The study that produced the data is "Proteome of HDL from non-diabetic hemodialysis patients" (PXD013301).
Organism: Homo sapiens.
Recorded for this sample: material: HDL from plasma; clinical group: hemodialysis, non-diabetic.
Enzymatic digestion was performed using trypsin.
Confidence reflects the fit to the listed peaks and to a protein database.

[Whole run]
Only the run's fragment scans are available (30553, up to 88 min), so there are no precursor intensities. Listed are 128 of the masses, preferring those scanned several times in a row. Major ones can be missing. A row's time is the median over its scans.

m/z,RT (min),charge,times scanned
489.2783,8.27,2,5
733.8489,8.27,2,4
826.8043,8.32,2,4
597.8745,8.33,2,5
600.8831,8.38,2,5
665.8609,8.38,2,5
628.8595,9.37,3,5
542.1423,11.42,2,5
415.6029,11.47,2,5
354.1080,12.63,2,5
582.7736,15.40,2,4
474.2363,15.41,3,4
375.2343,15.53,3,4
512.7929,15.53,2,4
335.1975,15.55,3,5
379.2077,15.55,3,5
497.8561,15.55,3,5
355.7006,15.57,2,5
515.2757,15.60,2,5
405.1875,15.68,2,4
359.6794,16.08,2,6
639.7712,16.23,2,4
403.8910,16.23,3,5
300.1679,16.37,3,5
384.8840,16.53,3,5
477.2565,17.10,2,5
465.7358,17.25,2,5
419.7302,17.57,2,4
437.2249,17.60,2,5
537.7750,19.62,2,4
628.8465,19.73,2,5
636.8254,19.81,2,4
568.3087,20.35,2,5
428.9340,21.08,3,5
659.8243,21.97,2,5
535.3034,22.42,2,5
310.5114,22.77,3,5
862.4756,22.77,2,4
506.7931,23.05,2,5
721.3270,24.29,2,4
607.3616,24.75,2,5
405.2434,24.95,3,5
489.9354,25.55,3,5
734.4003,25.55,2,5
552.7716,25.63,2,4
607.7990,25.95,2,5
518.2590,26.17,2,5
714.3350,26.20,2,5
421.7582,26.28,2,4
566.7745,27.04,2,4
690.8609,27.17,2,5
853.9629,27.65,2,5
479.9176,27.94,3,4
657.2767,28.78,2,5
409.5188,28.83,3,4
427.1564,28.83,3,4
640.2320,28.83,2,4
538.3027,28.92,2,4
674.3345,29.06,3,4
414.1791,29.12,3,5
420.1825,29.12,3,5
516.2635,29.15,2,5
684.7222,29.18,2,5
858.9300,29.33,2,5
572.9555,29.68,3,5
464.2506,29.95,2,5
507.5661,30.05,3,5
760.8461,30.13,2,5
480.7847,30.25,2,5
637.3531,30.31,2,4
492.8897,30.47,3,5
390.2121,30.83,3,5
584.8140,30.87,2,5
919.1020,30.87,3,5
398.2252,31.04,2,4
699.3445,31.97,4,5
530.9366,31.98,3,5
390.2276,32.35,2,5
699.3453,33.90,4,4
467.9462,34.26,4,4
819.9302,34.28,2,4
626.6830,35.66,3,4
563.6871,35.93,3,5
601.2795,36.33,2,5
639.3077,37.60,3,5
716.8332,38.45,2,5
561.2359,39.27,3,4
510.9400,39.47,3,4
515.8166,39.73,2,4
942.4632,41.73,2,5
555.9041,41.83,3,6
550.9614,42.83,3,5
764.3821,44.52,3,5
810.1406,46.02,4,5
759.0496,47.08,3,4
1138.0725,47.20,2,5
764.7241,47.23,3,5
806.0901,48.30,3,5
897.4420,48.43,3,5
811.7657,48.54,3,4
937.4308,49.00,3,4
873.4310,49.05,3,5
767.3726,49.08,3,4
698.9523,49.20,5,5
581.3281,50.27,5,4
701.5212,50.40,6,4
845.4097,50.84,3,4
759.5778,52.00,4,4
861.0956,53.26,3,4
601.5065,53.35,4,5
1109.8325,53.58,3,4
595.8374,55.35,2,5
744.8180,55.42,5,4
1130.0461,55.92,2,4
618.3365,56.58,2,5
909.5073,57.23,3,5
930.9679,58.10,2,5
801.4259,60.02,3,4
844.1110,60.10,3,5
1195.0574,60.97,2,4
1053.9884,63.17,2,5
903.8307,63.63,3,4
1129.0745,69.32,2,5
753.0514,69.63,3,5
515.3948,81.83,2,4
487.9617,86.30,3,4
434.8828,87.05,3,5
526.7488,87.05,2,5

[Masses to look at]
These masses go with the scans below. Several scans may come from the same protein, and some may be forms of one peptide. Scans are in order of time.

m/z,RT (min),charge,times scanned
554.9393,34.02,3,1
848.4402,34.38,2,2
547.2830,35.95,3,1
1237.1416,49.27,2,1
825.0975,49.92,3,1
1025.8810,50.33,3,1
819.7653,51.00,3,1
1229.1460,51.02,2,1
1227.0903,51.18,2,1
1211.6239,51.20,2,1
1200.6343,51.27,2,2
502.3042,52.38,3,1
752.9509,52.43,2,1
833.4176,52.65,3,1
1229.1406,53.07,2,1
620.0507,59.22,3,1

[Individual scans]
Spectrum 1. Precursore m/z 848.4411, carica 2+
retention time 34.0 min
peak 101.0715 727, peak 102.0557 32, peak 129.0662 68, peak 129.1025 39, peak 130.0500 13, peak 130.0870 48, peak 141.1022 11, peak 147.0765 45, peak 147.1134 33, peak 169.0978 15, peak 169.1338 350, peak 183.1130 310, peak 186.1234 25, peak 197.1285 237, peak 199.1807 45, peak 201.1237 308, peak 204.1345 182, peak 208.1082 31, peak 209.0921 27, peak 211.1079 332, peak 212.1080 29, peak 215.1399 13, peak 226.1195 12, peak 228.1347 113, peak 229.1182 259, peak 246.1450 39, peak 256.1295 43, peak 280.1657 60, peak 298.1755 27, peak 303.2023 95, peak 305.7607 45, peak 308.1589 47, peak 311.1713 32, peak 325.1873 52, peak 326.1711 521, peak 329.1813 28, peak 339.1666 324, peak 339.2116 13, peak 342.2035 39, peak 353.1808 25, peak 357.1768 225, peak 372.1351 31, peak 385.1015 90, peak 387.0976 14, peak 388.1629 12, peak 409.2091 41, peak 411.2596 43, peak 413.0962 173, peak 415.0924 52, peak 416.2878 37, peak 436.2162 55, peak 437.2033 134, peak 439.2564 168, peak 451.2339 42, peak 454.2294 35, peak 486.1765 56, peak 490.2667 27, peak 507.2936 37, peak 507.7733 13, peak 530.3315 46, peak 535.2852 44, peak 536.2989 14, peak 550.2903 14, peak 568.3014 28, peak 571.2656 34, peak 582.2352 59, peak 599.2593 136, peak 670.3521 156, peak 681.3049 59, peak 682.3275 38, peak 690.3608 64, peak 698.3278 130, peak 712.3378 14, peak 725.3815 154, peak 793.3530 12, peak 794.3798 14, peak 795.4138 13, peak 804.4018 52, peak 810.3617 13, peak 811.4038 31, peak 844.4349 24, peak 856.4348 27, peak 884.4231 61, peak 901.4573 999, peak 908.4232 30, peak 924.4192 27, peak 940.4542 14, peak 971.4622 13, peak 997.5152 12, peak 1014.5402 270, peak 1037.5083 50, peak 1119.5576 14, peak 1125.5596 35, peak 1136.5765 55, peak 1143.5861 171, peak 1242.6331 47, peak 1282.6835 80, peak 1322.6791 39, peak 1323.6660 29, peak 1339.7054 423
Peak labels: none
Best candidate: unassigned

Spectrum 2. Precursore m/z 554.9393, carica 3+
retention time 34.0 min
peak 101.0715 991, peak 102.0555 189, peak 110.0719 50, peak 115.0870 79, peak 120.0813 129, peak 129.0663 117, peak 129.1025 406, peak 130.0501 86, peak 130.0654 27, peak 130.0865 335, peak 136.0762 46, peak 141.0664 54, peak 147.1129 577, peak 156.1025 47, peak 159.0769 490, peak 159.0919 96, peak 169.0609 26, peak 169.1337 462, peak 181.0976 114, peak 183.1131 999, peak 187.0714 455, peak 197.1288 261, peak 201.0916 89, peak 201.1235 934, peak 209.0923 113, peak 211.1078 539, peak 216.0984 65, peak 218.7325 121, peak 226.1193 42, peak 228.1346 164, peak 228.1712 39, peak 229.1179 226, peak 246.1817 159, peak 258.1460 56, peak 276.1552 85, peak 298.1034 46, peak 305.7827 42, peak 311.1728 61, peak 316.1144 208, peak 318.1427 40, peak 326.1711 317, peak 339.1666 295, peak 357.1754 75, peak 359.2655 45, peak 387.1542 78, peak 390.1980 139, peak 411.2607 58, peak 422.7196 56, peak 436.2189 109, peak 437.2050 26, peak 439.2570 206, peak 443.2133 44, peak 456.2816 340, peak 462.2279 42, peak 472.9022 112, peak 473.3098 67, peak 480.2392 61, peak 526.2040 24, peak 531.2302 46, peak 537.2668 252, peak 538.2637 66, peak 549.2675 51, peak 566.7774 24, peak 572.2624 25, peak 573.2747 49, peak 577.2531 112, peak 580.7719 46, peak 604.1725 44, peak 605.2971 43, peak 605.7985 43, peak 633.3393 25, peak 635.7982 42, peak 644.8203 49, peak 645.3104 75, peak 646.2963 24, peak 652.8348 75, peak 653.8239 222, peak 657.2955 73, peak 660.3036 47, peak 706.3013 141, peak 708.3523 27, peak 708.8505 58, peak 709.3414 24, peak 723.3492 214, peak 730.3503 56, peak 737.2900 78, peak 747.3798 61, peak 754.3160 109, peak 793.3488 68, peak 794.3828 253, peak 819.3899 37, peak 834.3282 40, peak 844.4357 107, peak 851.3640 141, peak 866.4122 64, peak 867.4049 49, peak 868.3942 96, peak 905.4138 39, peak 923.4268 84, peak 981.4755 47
Peak labels: 147.1129 y1 | 246.1817 y2 | 359.2655 y3 | 473.3098 y4 | 633.3393 y5 | 747.3798 y6 | 844.4357 y7 | 422.7196 y7^2+ | 605.2971 y10^2+ | 653.8239 y11^2+ | 229.1179 b2 | 357.1754 b3 | 706.3013 b6 | 819.3899 b7 | 129.1025 y1-H2O | 130.0865 y1-NH3 | 228.1712 y2-H2O | 456.2816 y4-NH3 | 730.3503 y6-NH3 | 644.8203 y11-H2O^2+ | 645.3104 y11-NH3^2+ | 708.8505 y12-H2O^2+ | 709.3414 y12-NH3^2+ | 211.1078 b2-H2O | 339.1666 b3-H2O | 436.2189 b4-H2O | 437.2050 b4-NH3 | 102.0555 a1 | 201.1235 a2 | 549.2675 precursor-NH3^3+ | 101.0715 imm(Q) | 605.7985 y10^2+ M+1
Best candidate: EVQPVELPNC(cam)NLVK with an aluminium ion in place of three protons (+23.958 Da); the site is not settled
Certainty: strong, 90%
Not ruled out: none found
From: Serum paraoxonase/arylesterase 1 (PON1, P27169)

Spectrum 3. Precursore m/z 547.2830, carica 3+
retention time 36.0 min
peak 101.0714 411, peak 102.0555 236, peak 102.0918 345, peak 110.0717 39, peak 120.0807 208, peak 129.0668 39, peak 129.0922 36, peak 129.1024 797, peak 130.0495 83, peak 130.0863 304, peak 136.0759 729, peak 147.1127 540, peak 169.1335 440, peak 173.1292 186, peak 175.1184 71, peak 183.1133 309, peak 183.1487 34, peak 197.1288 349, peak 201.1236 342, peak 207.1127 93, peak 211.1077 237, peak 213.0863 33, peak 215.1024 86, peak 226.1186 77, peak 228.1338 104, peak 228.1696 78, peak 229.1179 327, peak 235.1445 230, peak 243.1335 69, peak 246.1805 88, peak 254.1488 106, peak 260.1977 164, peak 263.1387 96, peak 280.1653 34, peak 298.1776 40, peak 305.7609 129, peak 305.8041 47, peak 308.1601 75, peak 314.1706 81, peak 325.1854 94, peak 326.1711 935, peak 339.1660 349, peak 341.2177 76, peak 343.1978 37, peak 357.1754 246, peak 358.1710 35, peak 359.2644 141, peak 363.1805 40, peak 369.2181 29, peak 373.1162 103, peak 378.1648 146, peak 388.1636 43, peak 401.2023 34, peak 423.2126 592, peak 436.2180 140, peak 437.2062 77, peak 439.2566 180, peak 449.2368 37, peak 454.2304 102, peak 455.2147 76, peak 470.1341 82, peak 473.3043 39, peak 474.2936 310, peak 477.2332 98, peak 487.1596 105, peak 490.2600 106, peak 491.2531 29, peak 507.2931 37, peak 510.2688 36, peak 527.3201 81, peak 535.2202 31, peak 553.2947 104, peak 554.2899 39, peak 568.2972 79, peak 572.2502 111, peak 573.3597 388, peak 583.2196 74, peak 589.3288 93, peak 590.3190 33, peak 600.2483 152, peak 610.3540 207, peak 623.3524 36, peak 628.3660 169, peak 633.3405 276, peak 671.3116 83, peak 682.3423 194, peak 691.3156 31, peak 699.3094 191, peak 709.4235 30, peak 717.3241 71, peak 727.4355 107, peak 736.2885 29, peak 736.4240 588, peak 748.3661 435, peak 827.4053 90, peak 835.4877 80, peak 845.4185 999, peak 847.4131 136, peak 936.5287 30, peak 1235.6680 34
Compared with scan 2, this peptide measures about 22.97 Da lighter. Recurring here: that scan's b2, b3, y1, y2, y3, y4 and y5.
Peak labels: 147.1127 y1 | 246.1805 y2 | 359.2644 y3 | 473.3043 y4 | 633.3405 y5 | 748.3661 y6 | 845.4185 y7 | 423.2126 y7^2+ | 229.1179 b2 | 357.1754 b3 | 454.2304 b4 | 553.2947 b5 | 682.3423 b6 | 129.1024 y1-H2O | 130.0863 y1-NH3 | 228.1696 y2-H2O | 211.1077 b2-H2O | 339.1660 b3-H2O | 436.2180 b4-H2O | 437.2062 b4-NH3 | 102.0555 a1 | 201.1236 a2 | 308.1601 int. PVE-H2O | 325.1854 int. VQP | 326.1711 int. PVE | 373.1162 int. PN(deam)C(cam) | 388.1636 int. C(cam)NL | 439.2566 int. PVEL | 455.2147 int. ELPN(deam) | 487.1596 int. PN(deam)C(cam)N | 600.2483 int. PN(deam)C(cam)NL | 699.3094 int. PN(deam)C(cam)NLV | 101.0714 imm(Q)
Best candidate: EVQPVELPN(deam)C(cam)NLVK
Certainty: strong, 90%
Not ruled out: EVQPVELPNC(cam)N(deam)LVK, very weak, 5%
The fragments leave the site open.
From: Serum paraoxonase/arylesterase 1 (PON1, P27169)

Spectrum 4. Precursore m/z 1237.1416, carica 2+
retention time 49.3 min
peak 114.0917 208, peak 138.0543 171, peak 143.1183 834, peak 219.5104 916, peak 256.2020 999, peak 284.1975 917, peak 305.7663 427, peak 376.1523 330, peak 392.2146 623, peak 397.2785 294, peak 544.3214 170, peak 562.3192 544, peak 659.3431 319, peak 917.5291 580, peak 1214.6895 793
Peak labels: 392.2146 y4 | 562.3192 y6 | 917.5291 y9 | 1214.6895 y12 | 284.1975 b2 | 397.2785 b3 | 544.3214 b4 | 659.3431 b5 | 143.1183 a1 | 256.2020 a2 | 376.1523 int. LM(ox)D
Best candidate: (cam)-ILLM(ox)DLNEEDPTVLELGITGSK
Certainty: weak, 40%
Not ruled out: none found
From: Serum paraoxonase/arylesterase 1 (PON1, P27169), if the peptide is right

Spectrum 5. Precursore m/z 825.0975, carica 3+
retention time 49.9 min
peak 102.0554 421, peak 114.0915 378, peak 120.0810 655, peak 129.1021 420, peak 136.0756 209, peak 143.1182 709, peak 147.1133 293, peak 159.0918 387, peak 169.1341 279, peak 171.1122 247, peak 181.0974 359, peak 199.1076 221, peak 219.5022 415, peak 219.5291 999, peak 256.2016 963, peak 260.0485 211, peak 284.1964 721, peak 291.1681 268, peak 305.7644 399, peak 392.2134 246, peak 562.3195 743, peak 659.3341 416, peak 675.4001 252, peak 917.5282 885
Peak labels: 147.1133 y1 | 291.1681 y3 | 392.2134 y4 | 562.3195 y6 | 675.4001 y7 | 917.5282 y9 | 171.1122 b1 | 284.1964 b2 | 659.3341 b5 | 129.1021 y1-H2O | 143.1182 a1 | 256.2016 a2 | 181.0974 int. PT-H2O | 199.1076 int. PT | 102.0554 imm(E)
Best candidate: (cam)-ILLM(ox)DLNEEDPTVLELGITGSK
Certainty: very weak, 35%
Not ruled out: none found
From: Serum paraoxonase/arylesterase 1 (PON1, P27169), if the peptide is right

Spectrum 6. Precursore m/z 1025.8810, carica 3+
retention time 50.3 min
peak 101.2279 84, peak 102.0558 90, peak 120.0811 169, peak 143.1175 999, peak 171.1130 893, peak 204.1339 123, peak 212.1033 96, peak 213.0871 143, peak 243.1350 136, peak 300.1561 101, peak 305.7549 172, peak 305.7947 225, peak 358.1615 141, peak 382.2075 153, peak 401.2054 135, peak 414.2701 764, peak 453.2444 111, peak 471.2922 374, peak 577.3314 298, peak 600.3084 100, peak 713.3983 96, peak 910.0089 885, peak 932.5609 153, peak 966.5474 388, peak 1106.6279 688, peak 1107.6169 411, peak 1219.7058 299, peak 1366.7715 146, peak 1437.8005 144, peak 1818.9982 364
Peak labels: 414.2701 y4 | 577.3314 y5 | 932.5609 y8 | 1106.6279 y10 | 1219.7058 y11 | 1366.7715 y12 | 1437.8005 y13 | 1818.9982 y17 | 910.0089 y17^2+ | 966.5474 y18^2+ | 171.1130 b2 | 300.1561 b3 | 401.2054 b4 | 143.1175 a2 | 212.1033 int. PN | 243.1350 int. IE | 358.1615 int. EDL | 382.2075 int. LPNG | 453.2444 int. PNGLA | 102.0558 imm(E) | 120.0811 imm(F)
Best candidate: GIETGSEDLEILPNGLAFISSGLK(cam)YPGIK
Certainty: very weak, 35%
Not ruled out: none found
From: Serum paraoxonase/arylesterase 1 (PON1, P27169), if the peptide is right

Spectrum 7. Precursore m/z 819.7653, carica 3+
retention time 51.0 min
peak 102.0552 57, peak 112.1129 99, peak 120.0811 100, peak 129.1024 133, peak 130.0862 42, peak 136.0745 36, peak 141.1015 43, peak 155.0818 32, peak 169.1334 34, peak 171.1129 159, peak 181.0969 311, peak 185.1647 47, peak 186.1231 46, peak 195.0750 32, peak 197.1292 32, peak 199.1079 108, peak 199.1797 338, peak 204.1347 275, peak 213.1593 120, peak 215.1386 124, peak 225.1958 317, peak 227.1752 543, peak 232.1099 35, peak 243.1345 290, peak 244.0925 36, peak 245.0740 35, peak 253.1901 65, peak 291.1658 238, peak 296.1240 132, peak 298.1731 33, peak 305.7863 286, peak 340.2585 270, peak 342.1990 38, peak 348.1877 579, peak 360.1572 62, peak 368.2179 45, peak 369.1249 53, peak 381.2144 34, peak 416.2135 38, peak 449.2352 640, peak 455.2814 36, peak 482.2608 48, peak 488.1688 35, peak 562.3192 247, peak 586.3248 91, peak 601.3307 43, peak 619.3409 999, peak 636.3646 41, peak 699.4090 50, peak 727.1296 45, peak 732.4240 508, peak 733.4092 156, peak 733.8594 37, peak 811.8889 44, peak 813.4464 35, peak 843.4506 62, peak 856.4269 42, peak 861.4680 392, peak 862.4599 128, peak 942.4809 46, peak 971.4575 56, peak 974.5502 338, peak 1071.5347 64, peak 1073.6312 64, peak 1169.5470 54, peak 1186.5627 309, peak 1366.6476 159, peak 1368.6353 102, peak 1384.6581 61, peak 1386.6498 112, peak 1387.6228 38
Peak labels: none
Best candidate: unknown

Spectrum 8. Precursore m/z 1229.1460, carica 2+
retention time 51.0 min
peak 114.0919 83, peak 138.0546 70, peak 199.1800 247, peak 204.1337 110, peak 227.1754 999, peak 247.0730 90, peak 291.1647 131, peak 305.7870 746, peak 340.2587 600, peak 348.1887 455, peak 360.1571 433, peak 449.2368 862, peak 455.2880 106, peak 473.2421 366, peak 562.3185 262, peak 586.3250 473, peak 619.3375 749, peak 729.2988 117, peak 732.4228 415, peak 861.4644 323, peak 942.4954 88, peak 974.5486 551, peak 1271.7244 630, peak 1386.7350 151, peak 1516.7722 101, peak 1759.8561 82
Peak labels: none
Best candidate: unassigned

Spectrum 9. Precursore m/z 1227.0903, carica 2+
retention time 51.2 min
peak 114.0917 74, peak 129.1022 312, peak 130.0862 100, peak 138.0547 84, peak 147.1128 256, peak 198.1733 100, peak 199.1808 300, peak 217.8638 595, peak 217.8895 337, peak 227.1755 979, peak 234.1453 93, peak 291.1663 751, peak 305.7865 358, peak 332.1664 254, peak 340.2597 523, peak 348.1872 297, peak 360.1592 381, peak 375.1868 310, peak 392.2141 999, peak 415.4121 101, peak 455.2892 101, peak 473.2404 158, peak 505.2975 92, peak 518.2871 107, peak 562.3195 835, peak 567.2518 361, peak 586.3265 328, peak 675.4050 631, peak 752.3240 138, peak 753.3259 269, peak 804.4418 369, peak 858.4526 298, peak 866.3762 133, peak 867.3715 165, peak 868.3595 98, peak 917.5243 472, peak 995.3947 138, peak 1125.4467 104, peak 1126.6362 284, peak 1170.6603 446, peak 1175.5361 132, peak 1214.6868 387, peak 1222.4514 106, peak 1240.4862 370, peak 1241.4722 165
Peak labels: 147.1128 y1 | 234.1453 y2 | 291.1663 y3 | 392.2141 y4 | 505.2975 y5 | 562.3195 y6 | 675.4050 y7 | 804.4418 y8 | 917.5243 y9 | 1214.6868 y12 | 227.1755 b2 | 340.2597 b3 | 752.3240 b6 | 866.3762 b7 | 129.1022 y1-H2O | 130.0862 y1-NH3 | 375.1868 y4-NH3 | 1222.4514 b10-NH3 | 199.1808 a2 | 455.2892 int. VLEL
Best candidate: ILLMDLNEEDPTVLELGITGSK, carrying an iron(III) ion in place of three protons (+52.911 Da) at an undetermined site
Certainty: strong, 90%
Not ruled out: none found
From: Serum paraoxonase/arylesterase 1 (PON1, P27169)

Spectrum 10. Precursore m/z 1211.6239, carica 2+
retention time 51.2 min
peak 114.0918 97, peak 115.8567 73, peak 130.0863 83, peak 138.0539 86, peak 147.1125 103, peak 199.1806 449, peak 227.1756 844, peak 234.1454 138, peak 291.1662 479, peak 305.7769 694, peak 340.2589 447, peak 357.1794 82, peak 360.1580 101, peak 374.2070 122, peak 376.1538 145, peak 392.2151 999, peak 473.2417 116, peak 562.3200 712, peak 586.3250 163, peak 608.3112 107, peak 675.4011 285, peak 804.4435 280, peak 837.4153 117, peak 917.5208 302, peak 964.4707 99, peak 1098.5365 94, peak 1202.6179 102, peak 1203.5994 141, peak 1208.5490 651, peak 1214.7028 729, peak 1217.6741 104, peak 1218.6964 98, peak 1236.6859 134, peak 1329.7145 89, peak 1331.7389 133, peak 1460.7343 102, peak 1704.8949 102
Compared with scan 9, this peptide measures about 30.93 Da lighter. Recurring here: that scan's y2, y3, y4, y6, y7, y8, y9 and y12.
Peak labels: 147.1125 y1 | 234.1454 y2 | 291.1662 y3 | 392.2151 y4 | 562.3200 y6 | 675.4011 y7 | 804.4435 y8 | 917.5208 y9 | 1214.7028 y12 | 1329.7145 y13 | 1098.5365 y20^2+ | 227.1756 b2 | 340.2589 b3 | 586.3250 b5 | 964.4707 b8 | 1208.5490 b10 | 130.0863 y1-NH3 | 374.2070 y4-H2O | 199.1806 a2 | 1202.6179 precursor-H2O^2+ | 360.1580 int. LMD | 473.2417 int. LLMD
Best candidate: ILLMDLNEEDPTVLELGITGSK with a sodium ion in place of a proton (+21.982 Da); the site is not settled
Certainty: strong, 90%
Not ruled out: none found
From: Serum paraoxonase/arylesterase 1 (PON1, P27169)

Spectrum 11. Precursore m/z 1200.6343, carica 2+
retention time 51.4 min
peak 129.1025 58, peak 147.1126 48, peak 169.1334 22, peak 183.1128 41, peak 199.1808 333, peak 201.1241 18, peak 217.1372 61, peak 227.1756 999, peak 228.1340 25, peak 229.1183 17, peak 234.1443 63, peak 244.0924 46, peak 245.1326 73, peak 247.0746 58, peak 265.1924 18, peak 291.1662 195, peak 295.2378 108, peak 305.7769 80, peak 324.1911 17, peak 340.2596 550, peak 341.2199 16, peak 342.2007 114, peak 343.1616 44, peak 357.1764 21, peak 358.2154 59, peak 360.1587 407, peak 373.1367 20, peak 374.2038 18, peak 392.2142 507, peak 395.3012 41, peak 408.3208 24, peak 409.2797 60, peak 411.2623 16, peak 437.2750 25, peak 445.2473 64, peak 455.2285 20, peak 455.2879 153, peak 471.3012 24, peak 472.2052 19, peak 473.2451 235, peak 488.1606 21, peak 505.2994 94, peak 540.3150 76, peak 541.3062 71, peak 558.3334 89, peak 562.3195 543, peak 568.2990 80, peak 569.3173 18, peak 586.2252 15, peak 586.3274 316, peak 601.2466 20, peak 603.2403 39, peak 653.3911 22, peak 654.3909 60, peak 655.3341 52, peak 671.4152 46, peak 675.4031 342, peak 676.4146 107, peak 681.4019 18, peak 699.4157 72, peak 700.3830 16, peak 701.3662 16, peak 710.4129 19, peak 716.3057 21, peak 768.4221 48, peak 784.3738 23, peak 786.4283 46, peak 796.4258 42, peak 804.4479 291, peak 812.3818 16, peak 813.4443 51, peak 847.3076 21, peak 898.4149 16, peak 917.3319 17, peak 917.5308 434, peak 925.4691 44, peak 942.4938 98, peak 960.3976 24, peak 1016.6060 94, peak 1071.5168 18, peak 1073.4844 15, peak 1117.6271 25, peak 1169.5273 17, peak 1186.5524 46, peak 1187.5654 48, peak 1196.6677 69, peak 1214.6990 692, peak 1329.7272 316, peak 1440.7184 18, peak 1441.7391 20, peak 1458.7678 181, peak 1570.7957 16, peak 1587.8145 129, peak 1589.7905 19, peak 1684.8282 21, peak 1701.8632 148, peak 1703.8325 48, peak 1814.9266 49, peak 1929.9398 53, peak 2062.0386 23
Against scan 10, the neutral mass is about 21.98 Da lighter. The peaks in common include scan 10's y3, y4, y6, y7, y8, y9, y12 and y13. Moved by the same mass: scan 10's b8 to 942.4938, b10 to 1186.5524.
Peak labels: 147.1126 y1 | 234.1443 y2 | 291.1662 y3 | 392.2142 y4 | 505.2994 y5 | 562.3195 y6 | 675.4031 y7 | 804.4479 y8 | 917.5308 y9 | 1016.6060 y10 | 1214.6990 y12 | 1329.7272 y13 | 1458.7678 y14 | 1587.8145 y15 | 1701.8632 y16 | 1814.9266 y17 | 227.1756 b2 | 340.2596 b3 | 471.3012 b4 | 586.3274 b5 | 699.4157 b6 | 813.4443 b7 | 942.4938 b8 | 1186.5524 b10 | 129.1025 y1-H2O | 374.2038 y4-H2O | 786.4283 y8-H2O | 1441.7391 y14-NH3 | 1570.7957 y15-NH3 | 1684.8282 y16-NH3 | 681.4019 b6-H2O | 796.4258 b7-NH3 | 925.4691 b8-NH3 | 1169.5273 b10-NH3 | 199.1808 a2 | 558.3334 a5 | 671.4152 a6 | 183.1128 int. TV-H2O | 201.1241 int. TV | 217.1372 int. LM-CO | 228.1340 int. LN | 229.1183 int. DL | 244.0924 int. NE | 245.1326 int. LM | 247.0746 int. MD | 324.1911 int. VLE-H2O | 342.2007 int. VLE | 343.1616 int. DLN | 357.1764 int. LNE | 358.2154 int. LLM | 360.1587 int. LMD | 373.1367 int. NEE | 411.2623 int. PTVL | 455.2879 int. VLEL | 472.2052 int. DLNE | 473.2451 int. LLMD | 488.1606 int. NEED | 653.3911 int. PTVLEL | 1187.5654 b10 M+1
Best candidate: ILLMDLNEEDPTVLELGITGSK
Certainty: very strong, 99%
Not ruled out: none found
From: Serum paraoxonase/arylesterase 1 (PON1, P27169)

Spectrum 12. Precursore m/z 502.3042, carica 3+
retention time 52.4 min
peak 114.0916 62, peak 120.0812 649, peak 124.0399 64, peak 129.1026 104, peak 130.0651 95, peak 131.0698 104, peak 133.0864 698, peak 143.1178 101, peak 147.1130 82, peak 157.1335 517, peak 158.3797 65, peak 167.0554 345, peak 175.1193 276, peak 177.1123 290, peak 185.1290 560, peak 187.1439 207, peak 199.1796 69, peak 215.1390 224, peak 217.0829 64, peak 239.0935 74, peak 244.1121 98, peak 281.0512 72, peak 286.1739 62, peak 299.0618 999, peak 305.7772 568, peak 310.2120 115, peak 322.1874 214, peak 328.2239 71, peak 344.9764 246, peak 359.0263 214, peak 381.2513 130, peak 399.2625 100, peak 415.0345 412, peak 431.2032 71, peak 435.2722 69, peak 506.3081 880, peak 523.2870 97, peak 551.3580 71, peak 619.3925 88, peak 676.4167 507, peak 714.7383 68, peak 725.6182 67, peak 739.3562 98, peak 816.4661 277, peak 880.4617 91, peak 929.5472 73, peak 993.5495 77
Peak labels: 175.1193 y1 | 322.1874 y2 | 435.2722 y3 | 506.3081 y4 | 619.3925 y5 | 676.4167 y6 | 880.4617 y8 | 993.5495 y9 | 185.1290 b2 | 399.2625 b4 | 381.2513 b4-H2O | 157.1335 a2 | 286.1739 int. ALT | 310.2120 int. LTL-H2O | 328.2239 int. LTL | 120.0812 imm(F)
Best candidate: IALTLLGM(ox)GLALFR
Certainty: very strong, 99%
Not ruled out: none found
From: Serum paraoxonase/arylesterase 1 (PON1, P27169)

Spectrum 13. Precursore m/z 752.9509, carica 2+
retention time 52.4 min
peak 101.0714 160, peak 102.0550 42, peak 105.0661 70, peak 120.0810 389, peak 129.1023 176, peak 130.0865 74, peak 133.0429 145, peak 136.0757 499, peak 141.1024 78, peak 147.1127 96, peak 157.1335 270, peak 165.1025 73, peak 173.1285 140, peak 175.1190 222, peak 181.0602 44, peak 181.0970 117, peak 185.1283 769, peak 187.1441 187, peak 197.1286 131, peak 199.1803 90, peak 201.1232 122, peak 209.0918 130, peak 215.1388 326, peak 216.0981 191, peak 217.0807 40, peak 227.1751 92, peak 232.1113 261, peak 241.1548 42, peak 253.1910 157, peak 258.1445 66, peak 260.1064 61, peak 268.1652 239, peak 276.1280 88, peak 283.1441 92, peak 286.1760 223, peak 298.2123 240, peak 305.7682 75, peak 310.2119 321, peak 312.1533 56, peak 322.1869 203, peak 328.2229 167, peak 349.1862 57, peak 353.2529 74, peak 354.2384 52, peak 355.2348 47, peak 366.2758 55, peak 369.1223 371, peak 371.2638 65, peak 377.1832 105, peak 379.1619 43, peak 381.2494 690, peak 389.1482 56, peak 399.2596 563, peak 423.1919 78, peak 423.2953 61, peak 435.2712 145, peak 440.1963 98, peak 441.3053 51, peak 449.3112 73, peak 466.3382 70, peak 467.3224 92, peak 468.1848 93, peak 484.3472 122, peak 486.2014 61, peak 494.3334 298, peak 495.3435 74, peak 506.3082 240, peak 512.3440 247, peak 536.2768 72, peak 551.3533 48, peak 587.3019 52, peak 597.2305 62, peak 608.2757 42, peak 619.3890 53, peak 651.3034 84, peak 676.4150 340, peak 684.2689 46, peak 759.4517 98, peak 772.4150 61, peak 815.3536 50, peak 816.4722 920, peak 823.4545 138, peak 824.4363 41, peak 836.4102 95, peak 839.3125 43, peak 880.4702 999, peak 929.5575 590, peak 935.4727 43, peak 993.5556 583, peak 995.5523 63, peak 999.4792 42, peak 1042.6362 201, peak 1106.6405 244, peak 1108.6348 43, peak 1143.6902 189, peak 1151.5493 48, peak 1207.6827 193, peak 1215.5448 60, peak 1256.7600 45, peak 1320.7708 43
The same neutral mass as scan 12, at another charge and at about the same time. Shared peaks include that scan's y1, y2, y3, y4, y5, y6, y8 and y9.
Peak labels: 175.1190 y1 | 322.1869 y2 | 435.2712 y3 | 506.3082 y4 | 619.3890 y5 | 676.4150 y6 | 823.4545 y7 | 880.4702 y8 | 993.5556 y9 | 1106.6405 y10 | 1207.6827 y11 | 1320.7708 y12 | 185.1283 b2 | 298.2123 b3 | 399.2596 b4 | 512.3440 b5 | 759.4517 y7-CH4SO | 816.4722 y8-CH4SO | 929.5575 y9-CH4SO | 1042.6362 y10-CH4SO | 1143.6902 y11-CH4SO | 381.2494 b4-H2O | 494.3334 b5-H2O | 157.1335 a2 | 371.2638 a4 | 484.3472 a5 | 187.1441 int. LT-CO | 197.1286 int. LT-H2O | 199.1803 int. LL-CO | 215.1388 int. LT | 227.1751 int. LL | 268.1652 int. ALT-H2O | 286.1760 int. ALT | 310.2119 int. LTL-H2O | 328.2229 int. LTL | 355.2348 int. GLAL | 441.3053 int. LTLL | 120.0810 imm(F)
Best candidate: IALTLLGM(ox)GLALFR
Certainty: very strong, 99%
Not ruled out: none found
From: Serum paraoxonase/arylesterase 1 (PON1, P27169)

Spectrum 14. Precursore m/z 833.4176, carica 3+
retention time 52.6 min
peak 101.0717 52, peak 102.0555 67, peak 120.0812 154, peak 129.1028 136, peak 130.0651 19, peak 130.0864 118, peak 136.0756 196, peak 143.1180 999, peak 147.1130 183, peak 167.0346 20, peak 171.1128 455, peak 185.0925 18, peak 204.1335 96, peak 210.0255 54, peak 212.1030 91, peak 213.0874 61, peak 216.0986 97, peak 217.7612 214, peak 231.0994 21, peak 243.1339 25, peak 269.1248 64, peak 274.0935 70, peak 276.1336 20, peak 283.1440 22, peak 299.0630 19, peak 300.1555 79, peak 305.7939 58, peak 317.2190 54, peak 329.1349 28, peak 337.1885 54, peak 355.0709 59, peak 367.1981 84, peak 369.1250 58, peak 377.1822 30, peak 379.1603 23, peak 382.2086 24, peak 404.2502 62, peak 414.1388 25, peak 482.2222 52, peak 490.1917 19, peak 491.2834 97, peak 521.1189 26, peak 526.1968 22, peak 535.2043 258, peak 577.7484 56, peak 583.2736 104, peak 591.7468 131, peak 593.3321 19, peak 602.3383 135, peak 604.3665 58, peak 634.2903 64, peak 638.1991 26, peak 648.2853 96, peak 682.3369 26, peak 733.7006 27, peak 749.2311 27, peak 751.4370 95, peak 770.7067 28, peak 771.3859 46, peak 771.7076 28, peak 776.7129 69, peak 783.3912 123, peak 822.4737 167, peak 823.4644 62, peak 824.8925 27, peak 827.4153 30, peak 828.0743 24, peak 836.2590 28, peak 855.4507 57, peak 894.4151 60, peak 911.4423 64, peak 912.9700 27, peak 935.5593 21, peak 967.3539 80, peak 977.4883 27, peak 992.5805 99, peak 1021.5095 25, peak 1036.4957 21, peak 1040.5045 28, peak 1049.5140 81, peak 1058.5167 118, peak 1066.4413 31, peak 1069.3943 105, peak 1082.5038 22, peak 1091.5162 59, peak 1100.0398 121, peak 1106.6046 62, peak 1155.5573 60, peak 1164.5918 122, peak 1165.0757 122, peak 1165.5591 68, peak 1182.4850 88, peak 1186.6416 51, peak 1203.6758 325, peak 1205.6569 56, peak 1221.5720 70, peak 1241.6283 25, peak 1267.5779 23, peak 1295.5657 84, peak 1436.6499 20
Peak labels: 147.1130 y1 | 317.2190 y3 | 404.2502 y4 | 491.2834 y5 | 604.3665 y6 | 751.4370 y7 | 822.4737 y8 | 935.5593 y9 | 992.5805 y10 | 1106.6046 y11 | 1203.6758 y12 | 602.3383 y12^2+ | 855.4507 y16^2+ | 912.9700 y17^2+ | 977.4883 y18^2+ | 1049.5140 y20^2+ | 1100.0398 y21^2+ | 733.7006 y21^3+ | 1164.5918 y22^2+ | 776.7129 y22^3+ | 171.1128 b2 | 300.1555 b3 | 1069.3943 b10 | 1182.4850 b11 | 1295.5657 b12 | 129.1028 y1-H2O | 130.0864 y1-NH3 | 1186.6416 y12-NH3 | 593.3321 y12-H2O^2+ | 1040.5045 y20-H2O^2+ | 1091.5162 y21-NH3^2+ | 1155.5573 y22-H2O^2+ | 143.1180 a2 | 1267.5779 a12 | 827.4153 precursor-H2O^3+ | 212.1030 int. PN | 213.0874 int. ET-H2O | 231.0994 int. ET | 243.1339 int. IE | 269.1248 int. PNG | 382.2086 int. LPNG | 102.0555 imm(E) | 120.0812 imm(F)
Best candidate: GIETGSEDLEILPNGLAFISSGLK plus a potassium ion in place of a proton (+37.956 Da), site not determined
Certainty: strong, 90%
Not ruled out: none found
From: Serum paraoxonase/arylesterase 1 (PON1, P27169)

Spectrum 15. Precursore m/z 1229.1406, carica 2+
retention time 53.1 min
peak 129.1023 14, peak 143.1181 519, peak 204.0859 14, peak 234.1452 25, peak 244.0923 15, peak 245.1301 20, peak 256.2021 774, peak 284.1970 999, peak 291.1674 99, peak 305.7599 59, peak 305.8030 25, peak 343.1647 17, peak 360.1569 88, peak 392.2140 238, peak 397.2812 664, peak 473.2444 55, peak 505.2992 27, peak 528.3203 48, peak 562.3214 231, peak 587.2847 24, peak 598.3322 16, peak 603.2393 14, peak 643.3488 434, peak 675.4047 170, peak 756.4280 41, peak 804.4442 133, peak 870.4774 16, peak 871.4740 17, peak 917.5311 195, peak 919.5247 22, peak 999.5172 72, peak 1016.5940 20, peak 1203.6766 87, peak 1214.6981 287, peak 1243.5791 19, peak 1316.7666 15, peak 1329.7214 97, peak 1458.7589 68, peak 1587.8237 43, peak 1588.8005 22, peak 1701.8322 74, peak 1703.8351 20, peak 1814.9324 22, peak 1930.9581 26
Relative to scan 11, this peptide measures about 57.01 Da heavier. The peaks in common include scan 11's y9, y10, y12, y13, y14, y15, y16 and y17. Shifted by that mass: scan 11's b3 to 397.2812, b4 to 528.3203, b5 to 643.3488, b6 to 756.4280, b8 to 999.5172.
Peak labels: 234.1452 y2 | 291.1674 y3 | 392.2140 y4 | 505.2992 y5 | 562.3214 y6 | 675.4047 y7 | 804.4442 y8 | 917.5311 y9 | 1016.5940 y10 | 1214.6981 y12 | 1329.7214 y13 | 1458.7589 y14 | 1587.8237 y15 | 1701.8322 y16 | 1814.9324 y17 | 284.1970 b2 | 397.2812 b3 | 528.3203 b4 | 643.3488 b5 | 756.4280 b6 | 870.4774 b7 | 999.5172 b8 | 1243.5791 b10 | 129.1023 y1-H2O | 143.1181 a1 | 256.2021 a2 | 244.0923 int. NE | 245.1301 int. LM | 360.1569 int. LMD | 473.2444 int. LLMD | 871.4740 b7 M+1
Best candidate: (cam)-ILLMDLNEEDPTVLELGITGSK
Certainty: moderate, 75%
Not ruled out: none found
From: Serum paraoxonase/arylesterase 1 (PON1, P27169), if the peptide is right

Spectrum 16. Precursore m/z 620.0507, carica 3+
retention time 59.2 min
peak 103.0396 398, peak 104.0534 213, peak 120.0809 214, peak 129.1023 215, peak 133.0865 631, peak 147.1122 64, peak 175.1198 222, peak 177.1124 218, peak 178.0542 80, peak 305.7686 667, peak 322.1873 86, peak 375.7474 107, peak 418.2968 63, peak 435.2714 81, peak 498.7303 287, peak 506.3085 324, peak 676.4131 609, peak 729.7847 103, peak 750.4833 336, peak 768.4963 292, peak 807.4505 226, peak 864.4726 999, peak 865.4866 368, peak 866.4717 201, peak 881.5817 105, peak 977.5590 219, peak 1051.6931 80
Peak labels: 175.1198 y1 | 322.1873 y2 | 435.2714 y3 | 506.3085 y4 | 676.4131 y6 | 807.4505 y7 | 864.4726 y8 | 977.5590 y9 | 768.4963 b7 | 881.5817 b8 | 1051.6931 b10 | 120.0809 b2-H2O^2+ | 177.1124 b3-NH3^2+ | 750.4833 b7-H2O | 375.7474 b7-H2O^2+ | 104.0534 imm(M)
Best candidate: AK(cam)LIALTLLGMGLALFR
Certainty: very weak, 35%
Not ruled out: (cam)-AKLIALTLLGMGLALFR, very weak, 25%
The fragments leave the site open.
From: Serum paraoxonase/arylesterase 1 (PON1, P27169), if the peptide is right

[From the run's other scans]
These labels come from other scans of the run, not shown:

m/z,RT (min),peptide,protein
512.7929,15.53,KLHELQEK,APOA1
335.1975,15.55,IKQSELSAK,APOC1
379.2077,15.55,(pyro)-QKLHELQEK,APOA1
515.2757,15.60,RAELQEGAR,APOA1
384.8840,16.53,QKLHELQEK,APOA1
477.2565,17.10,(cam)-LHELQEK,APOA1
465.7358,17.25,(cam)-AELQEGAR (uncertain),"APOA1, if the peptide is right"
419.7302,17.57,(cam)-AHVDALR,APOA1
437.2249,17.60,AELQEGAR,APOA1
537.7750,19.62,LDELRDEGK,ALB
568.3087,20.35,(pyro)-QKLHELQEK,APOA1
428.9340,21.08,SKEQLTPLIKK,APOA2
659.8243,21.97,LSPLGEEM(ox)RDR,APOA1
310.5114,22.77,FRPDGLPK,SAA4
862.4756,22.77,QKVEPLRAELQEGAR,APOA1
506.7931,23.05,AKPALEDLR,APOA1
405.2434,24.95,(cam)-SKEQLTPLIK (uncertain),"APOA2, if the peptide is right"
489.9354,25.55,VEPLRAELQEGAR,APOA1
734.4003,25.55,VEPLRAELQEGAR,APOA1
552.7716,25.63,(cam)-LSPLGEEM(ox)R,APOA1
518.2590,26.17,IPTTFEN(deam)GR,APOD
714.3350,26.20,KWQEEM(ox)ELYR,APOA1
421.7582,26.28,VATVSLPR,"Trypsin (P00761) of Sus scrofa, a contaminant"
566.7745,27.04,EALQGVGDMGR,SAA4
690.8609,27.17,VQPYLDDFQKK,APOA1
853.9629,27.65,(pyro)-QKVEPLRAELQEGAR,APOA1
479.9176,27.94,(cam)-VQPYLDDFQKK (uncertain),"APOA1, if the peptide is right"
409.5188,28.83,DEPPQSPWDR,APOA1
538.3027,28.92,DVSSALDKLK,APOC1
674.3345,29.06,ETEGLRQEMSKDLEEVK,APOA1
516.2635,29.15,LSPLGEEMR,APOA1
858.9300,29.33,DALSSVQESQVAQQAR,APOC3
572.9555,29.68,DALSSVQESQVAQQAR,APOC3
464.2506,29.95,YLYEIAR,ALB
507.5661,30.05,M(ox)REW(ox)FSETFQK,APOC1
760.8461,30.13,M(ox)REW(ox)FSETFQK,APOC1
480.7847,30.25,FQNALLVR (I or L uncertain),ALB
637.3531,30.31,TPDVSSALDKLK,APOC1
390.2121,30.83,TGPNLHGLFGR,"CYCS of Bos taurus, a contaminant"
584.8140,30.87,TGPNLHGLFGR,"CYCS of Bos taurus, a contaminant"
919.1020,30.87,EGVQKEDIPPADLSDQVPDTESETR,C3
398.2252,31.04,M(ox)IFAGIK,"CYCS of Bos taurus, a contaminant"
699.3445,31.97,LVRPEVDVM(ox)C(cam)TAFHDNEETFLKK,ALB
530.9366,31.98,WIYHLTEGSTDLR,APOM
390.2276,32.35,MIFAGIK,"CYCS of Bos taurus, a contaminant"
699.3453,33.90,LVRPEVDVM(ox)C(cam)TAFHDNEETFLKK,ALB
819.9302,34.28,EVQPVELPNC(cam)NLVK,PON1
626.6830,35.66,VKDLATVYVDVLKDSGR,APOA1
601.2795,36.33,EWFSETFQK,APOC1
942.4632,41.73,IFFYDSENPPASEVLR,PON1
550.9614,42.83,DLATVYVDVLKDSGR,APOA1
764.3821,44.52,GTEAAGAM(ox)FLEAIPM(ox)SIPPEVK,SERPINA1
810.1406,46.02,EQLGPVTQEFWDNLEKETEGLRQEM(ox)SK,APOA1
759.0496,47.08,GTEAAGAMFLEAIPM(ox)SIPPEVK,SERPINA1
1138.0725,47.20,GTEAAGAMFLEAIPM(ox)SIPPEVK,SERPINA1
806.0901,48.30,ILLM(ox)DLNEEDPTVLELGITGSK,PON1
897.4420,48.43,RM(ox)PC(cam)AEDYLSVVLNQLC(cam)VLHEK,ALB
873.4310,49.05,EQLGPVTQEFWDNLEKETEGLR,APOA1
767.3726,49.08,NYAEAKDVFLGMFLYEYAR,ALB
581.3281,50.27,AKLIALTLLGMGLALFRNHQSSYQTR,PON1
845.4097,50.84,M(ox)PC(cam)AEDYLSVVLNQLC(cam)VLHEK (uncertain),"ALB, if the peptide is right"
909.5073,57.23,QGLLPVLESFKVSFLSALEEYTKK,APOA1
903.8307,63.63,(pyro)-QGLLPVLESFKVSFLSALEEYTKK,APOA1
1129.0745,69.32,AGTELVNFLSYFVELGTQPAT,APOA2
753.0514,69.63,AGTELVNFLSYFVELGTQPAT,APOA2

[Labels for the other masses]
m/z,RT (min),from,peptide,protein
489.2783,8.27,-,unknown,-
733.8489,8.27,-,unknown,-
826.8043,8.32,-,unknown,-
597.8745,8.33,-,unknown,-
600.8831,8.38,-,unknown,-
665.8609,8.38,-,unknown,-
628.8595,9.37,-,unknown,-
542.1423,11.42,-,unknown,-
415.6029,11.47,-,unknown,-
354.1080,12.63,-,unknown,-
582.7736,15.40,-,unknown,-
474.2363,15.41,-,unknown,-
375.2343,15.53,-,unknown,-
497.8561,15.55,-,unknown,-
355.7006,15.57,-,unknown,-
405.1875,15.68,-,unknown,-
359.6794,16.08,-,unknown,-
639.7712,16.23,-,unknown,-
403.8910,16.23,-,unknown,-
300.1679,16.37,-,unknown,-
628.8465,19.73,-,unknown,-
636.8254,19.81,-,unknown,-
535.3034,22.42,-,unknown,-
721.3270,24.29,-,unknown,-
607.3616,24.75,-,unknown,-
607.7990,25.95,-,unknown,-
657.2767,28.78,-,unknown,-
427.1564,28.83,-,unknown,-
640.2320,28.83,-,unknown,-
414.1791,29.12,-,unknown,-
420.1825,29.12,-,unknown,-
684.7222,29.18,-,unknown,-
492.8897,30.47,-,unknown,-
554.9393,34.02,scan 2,"EVQPVELPNC(cam)NLVK plus an aluminium ion in place of three protons (+23.958 Da), site not determined",PON1
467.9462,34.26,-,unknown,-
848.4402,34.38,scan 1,unknown,-
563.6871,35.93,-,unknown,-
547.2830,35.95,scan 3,EVQPVELPN(deam)C(cam)NLVK (site uncertain),PON1
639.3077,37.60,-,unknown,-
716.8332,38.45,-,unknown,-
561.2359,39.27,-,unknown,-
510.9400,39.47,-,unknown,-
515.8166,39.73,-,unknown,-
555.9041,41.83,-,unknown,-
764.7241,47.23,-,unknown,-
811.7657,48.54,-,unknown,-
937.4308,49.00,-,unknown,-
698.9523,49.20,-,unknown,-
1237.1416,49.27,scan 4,(cam)-ILLM(ox)DLNEEDPTVLELGITGSK (only a guess),"PON1, if the peptide is right"
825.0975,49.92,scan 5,(cam)-ILLM(ox)DLNEEDPTVLELGITGSK (only a guess),"PON1, if the peptide is right"
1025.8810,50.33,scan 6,GIETGSEDLEILPNGLAFISSGLK(cam)YPGIK (only a guess),"PON1, if the peptide is right"
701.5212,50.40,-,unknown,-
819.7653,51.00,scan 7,unknown,-
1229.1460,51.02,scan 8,unknown,-
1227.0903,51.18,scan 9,ILLMDLNEEDPTVLELGITGSK + an iron(III) ion in place of three protons (+52.911 Da) (site open),PON1
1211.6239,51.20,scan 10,ILLMDLNEEDPTVLELGITGSK with a sodium ion in place of a proton (+21.982 Da) (unlocalised),PON1
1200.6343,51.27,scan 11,ILLMDLNEEDPTVLELGITGSK,PON1
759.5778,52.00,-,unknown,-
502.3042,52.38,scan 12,IALTLLGM(ox)GLALFR,PON1
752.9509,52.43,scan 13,IALTLLGM(ox)GLALFR,PON1
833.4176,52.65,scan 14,GIETGSEDLEILPNGLAFISSGLK with a potassium ion in place of a proton (+37.956 Da) (unlocalised),PON1
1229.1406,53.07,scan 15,(cam)-ILLMDLNEEDPTVLELGITGSK (uncertain),"PON1, if the peptide is right"
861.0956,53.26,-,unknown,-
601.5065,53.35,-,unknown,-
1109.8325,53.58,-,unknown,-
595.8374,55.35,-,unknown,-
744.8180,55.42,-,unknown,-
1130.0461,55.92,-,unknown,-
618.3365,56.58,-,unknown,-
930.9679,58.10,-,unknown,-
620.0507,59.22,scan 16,AK(cam)LIALTLLGMGLALFR (only a guess),"PON1, if the peptide is right"
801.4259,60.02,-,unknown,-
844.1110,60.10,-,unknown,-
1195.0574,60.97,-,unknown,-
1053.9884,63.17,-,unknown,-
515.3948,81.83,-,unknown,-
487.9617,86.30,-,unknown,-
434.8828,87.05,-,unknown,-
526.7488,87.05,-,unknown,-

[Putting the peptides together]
- Scans 2, 3, 9, 10, 11, 12, 13 and 14: 4 peptides of Serum paraoxonase/arylesterase 1 (PON1, P27169). These scans cover residues 5-18, 33-70 and 85-106 of its 355 residues. Scans 4, 5, 6, 15 and 16 may belong here too.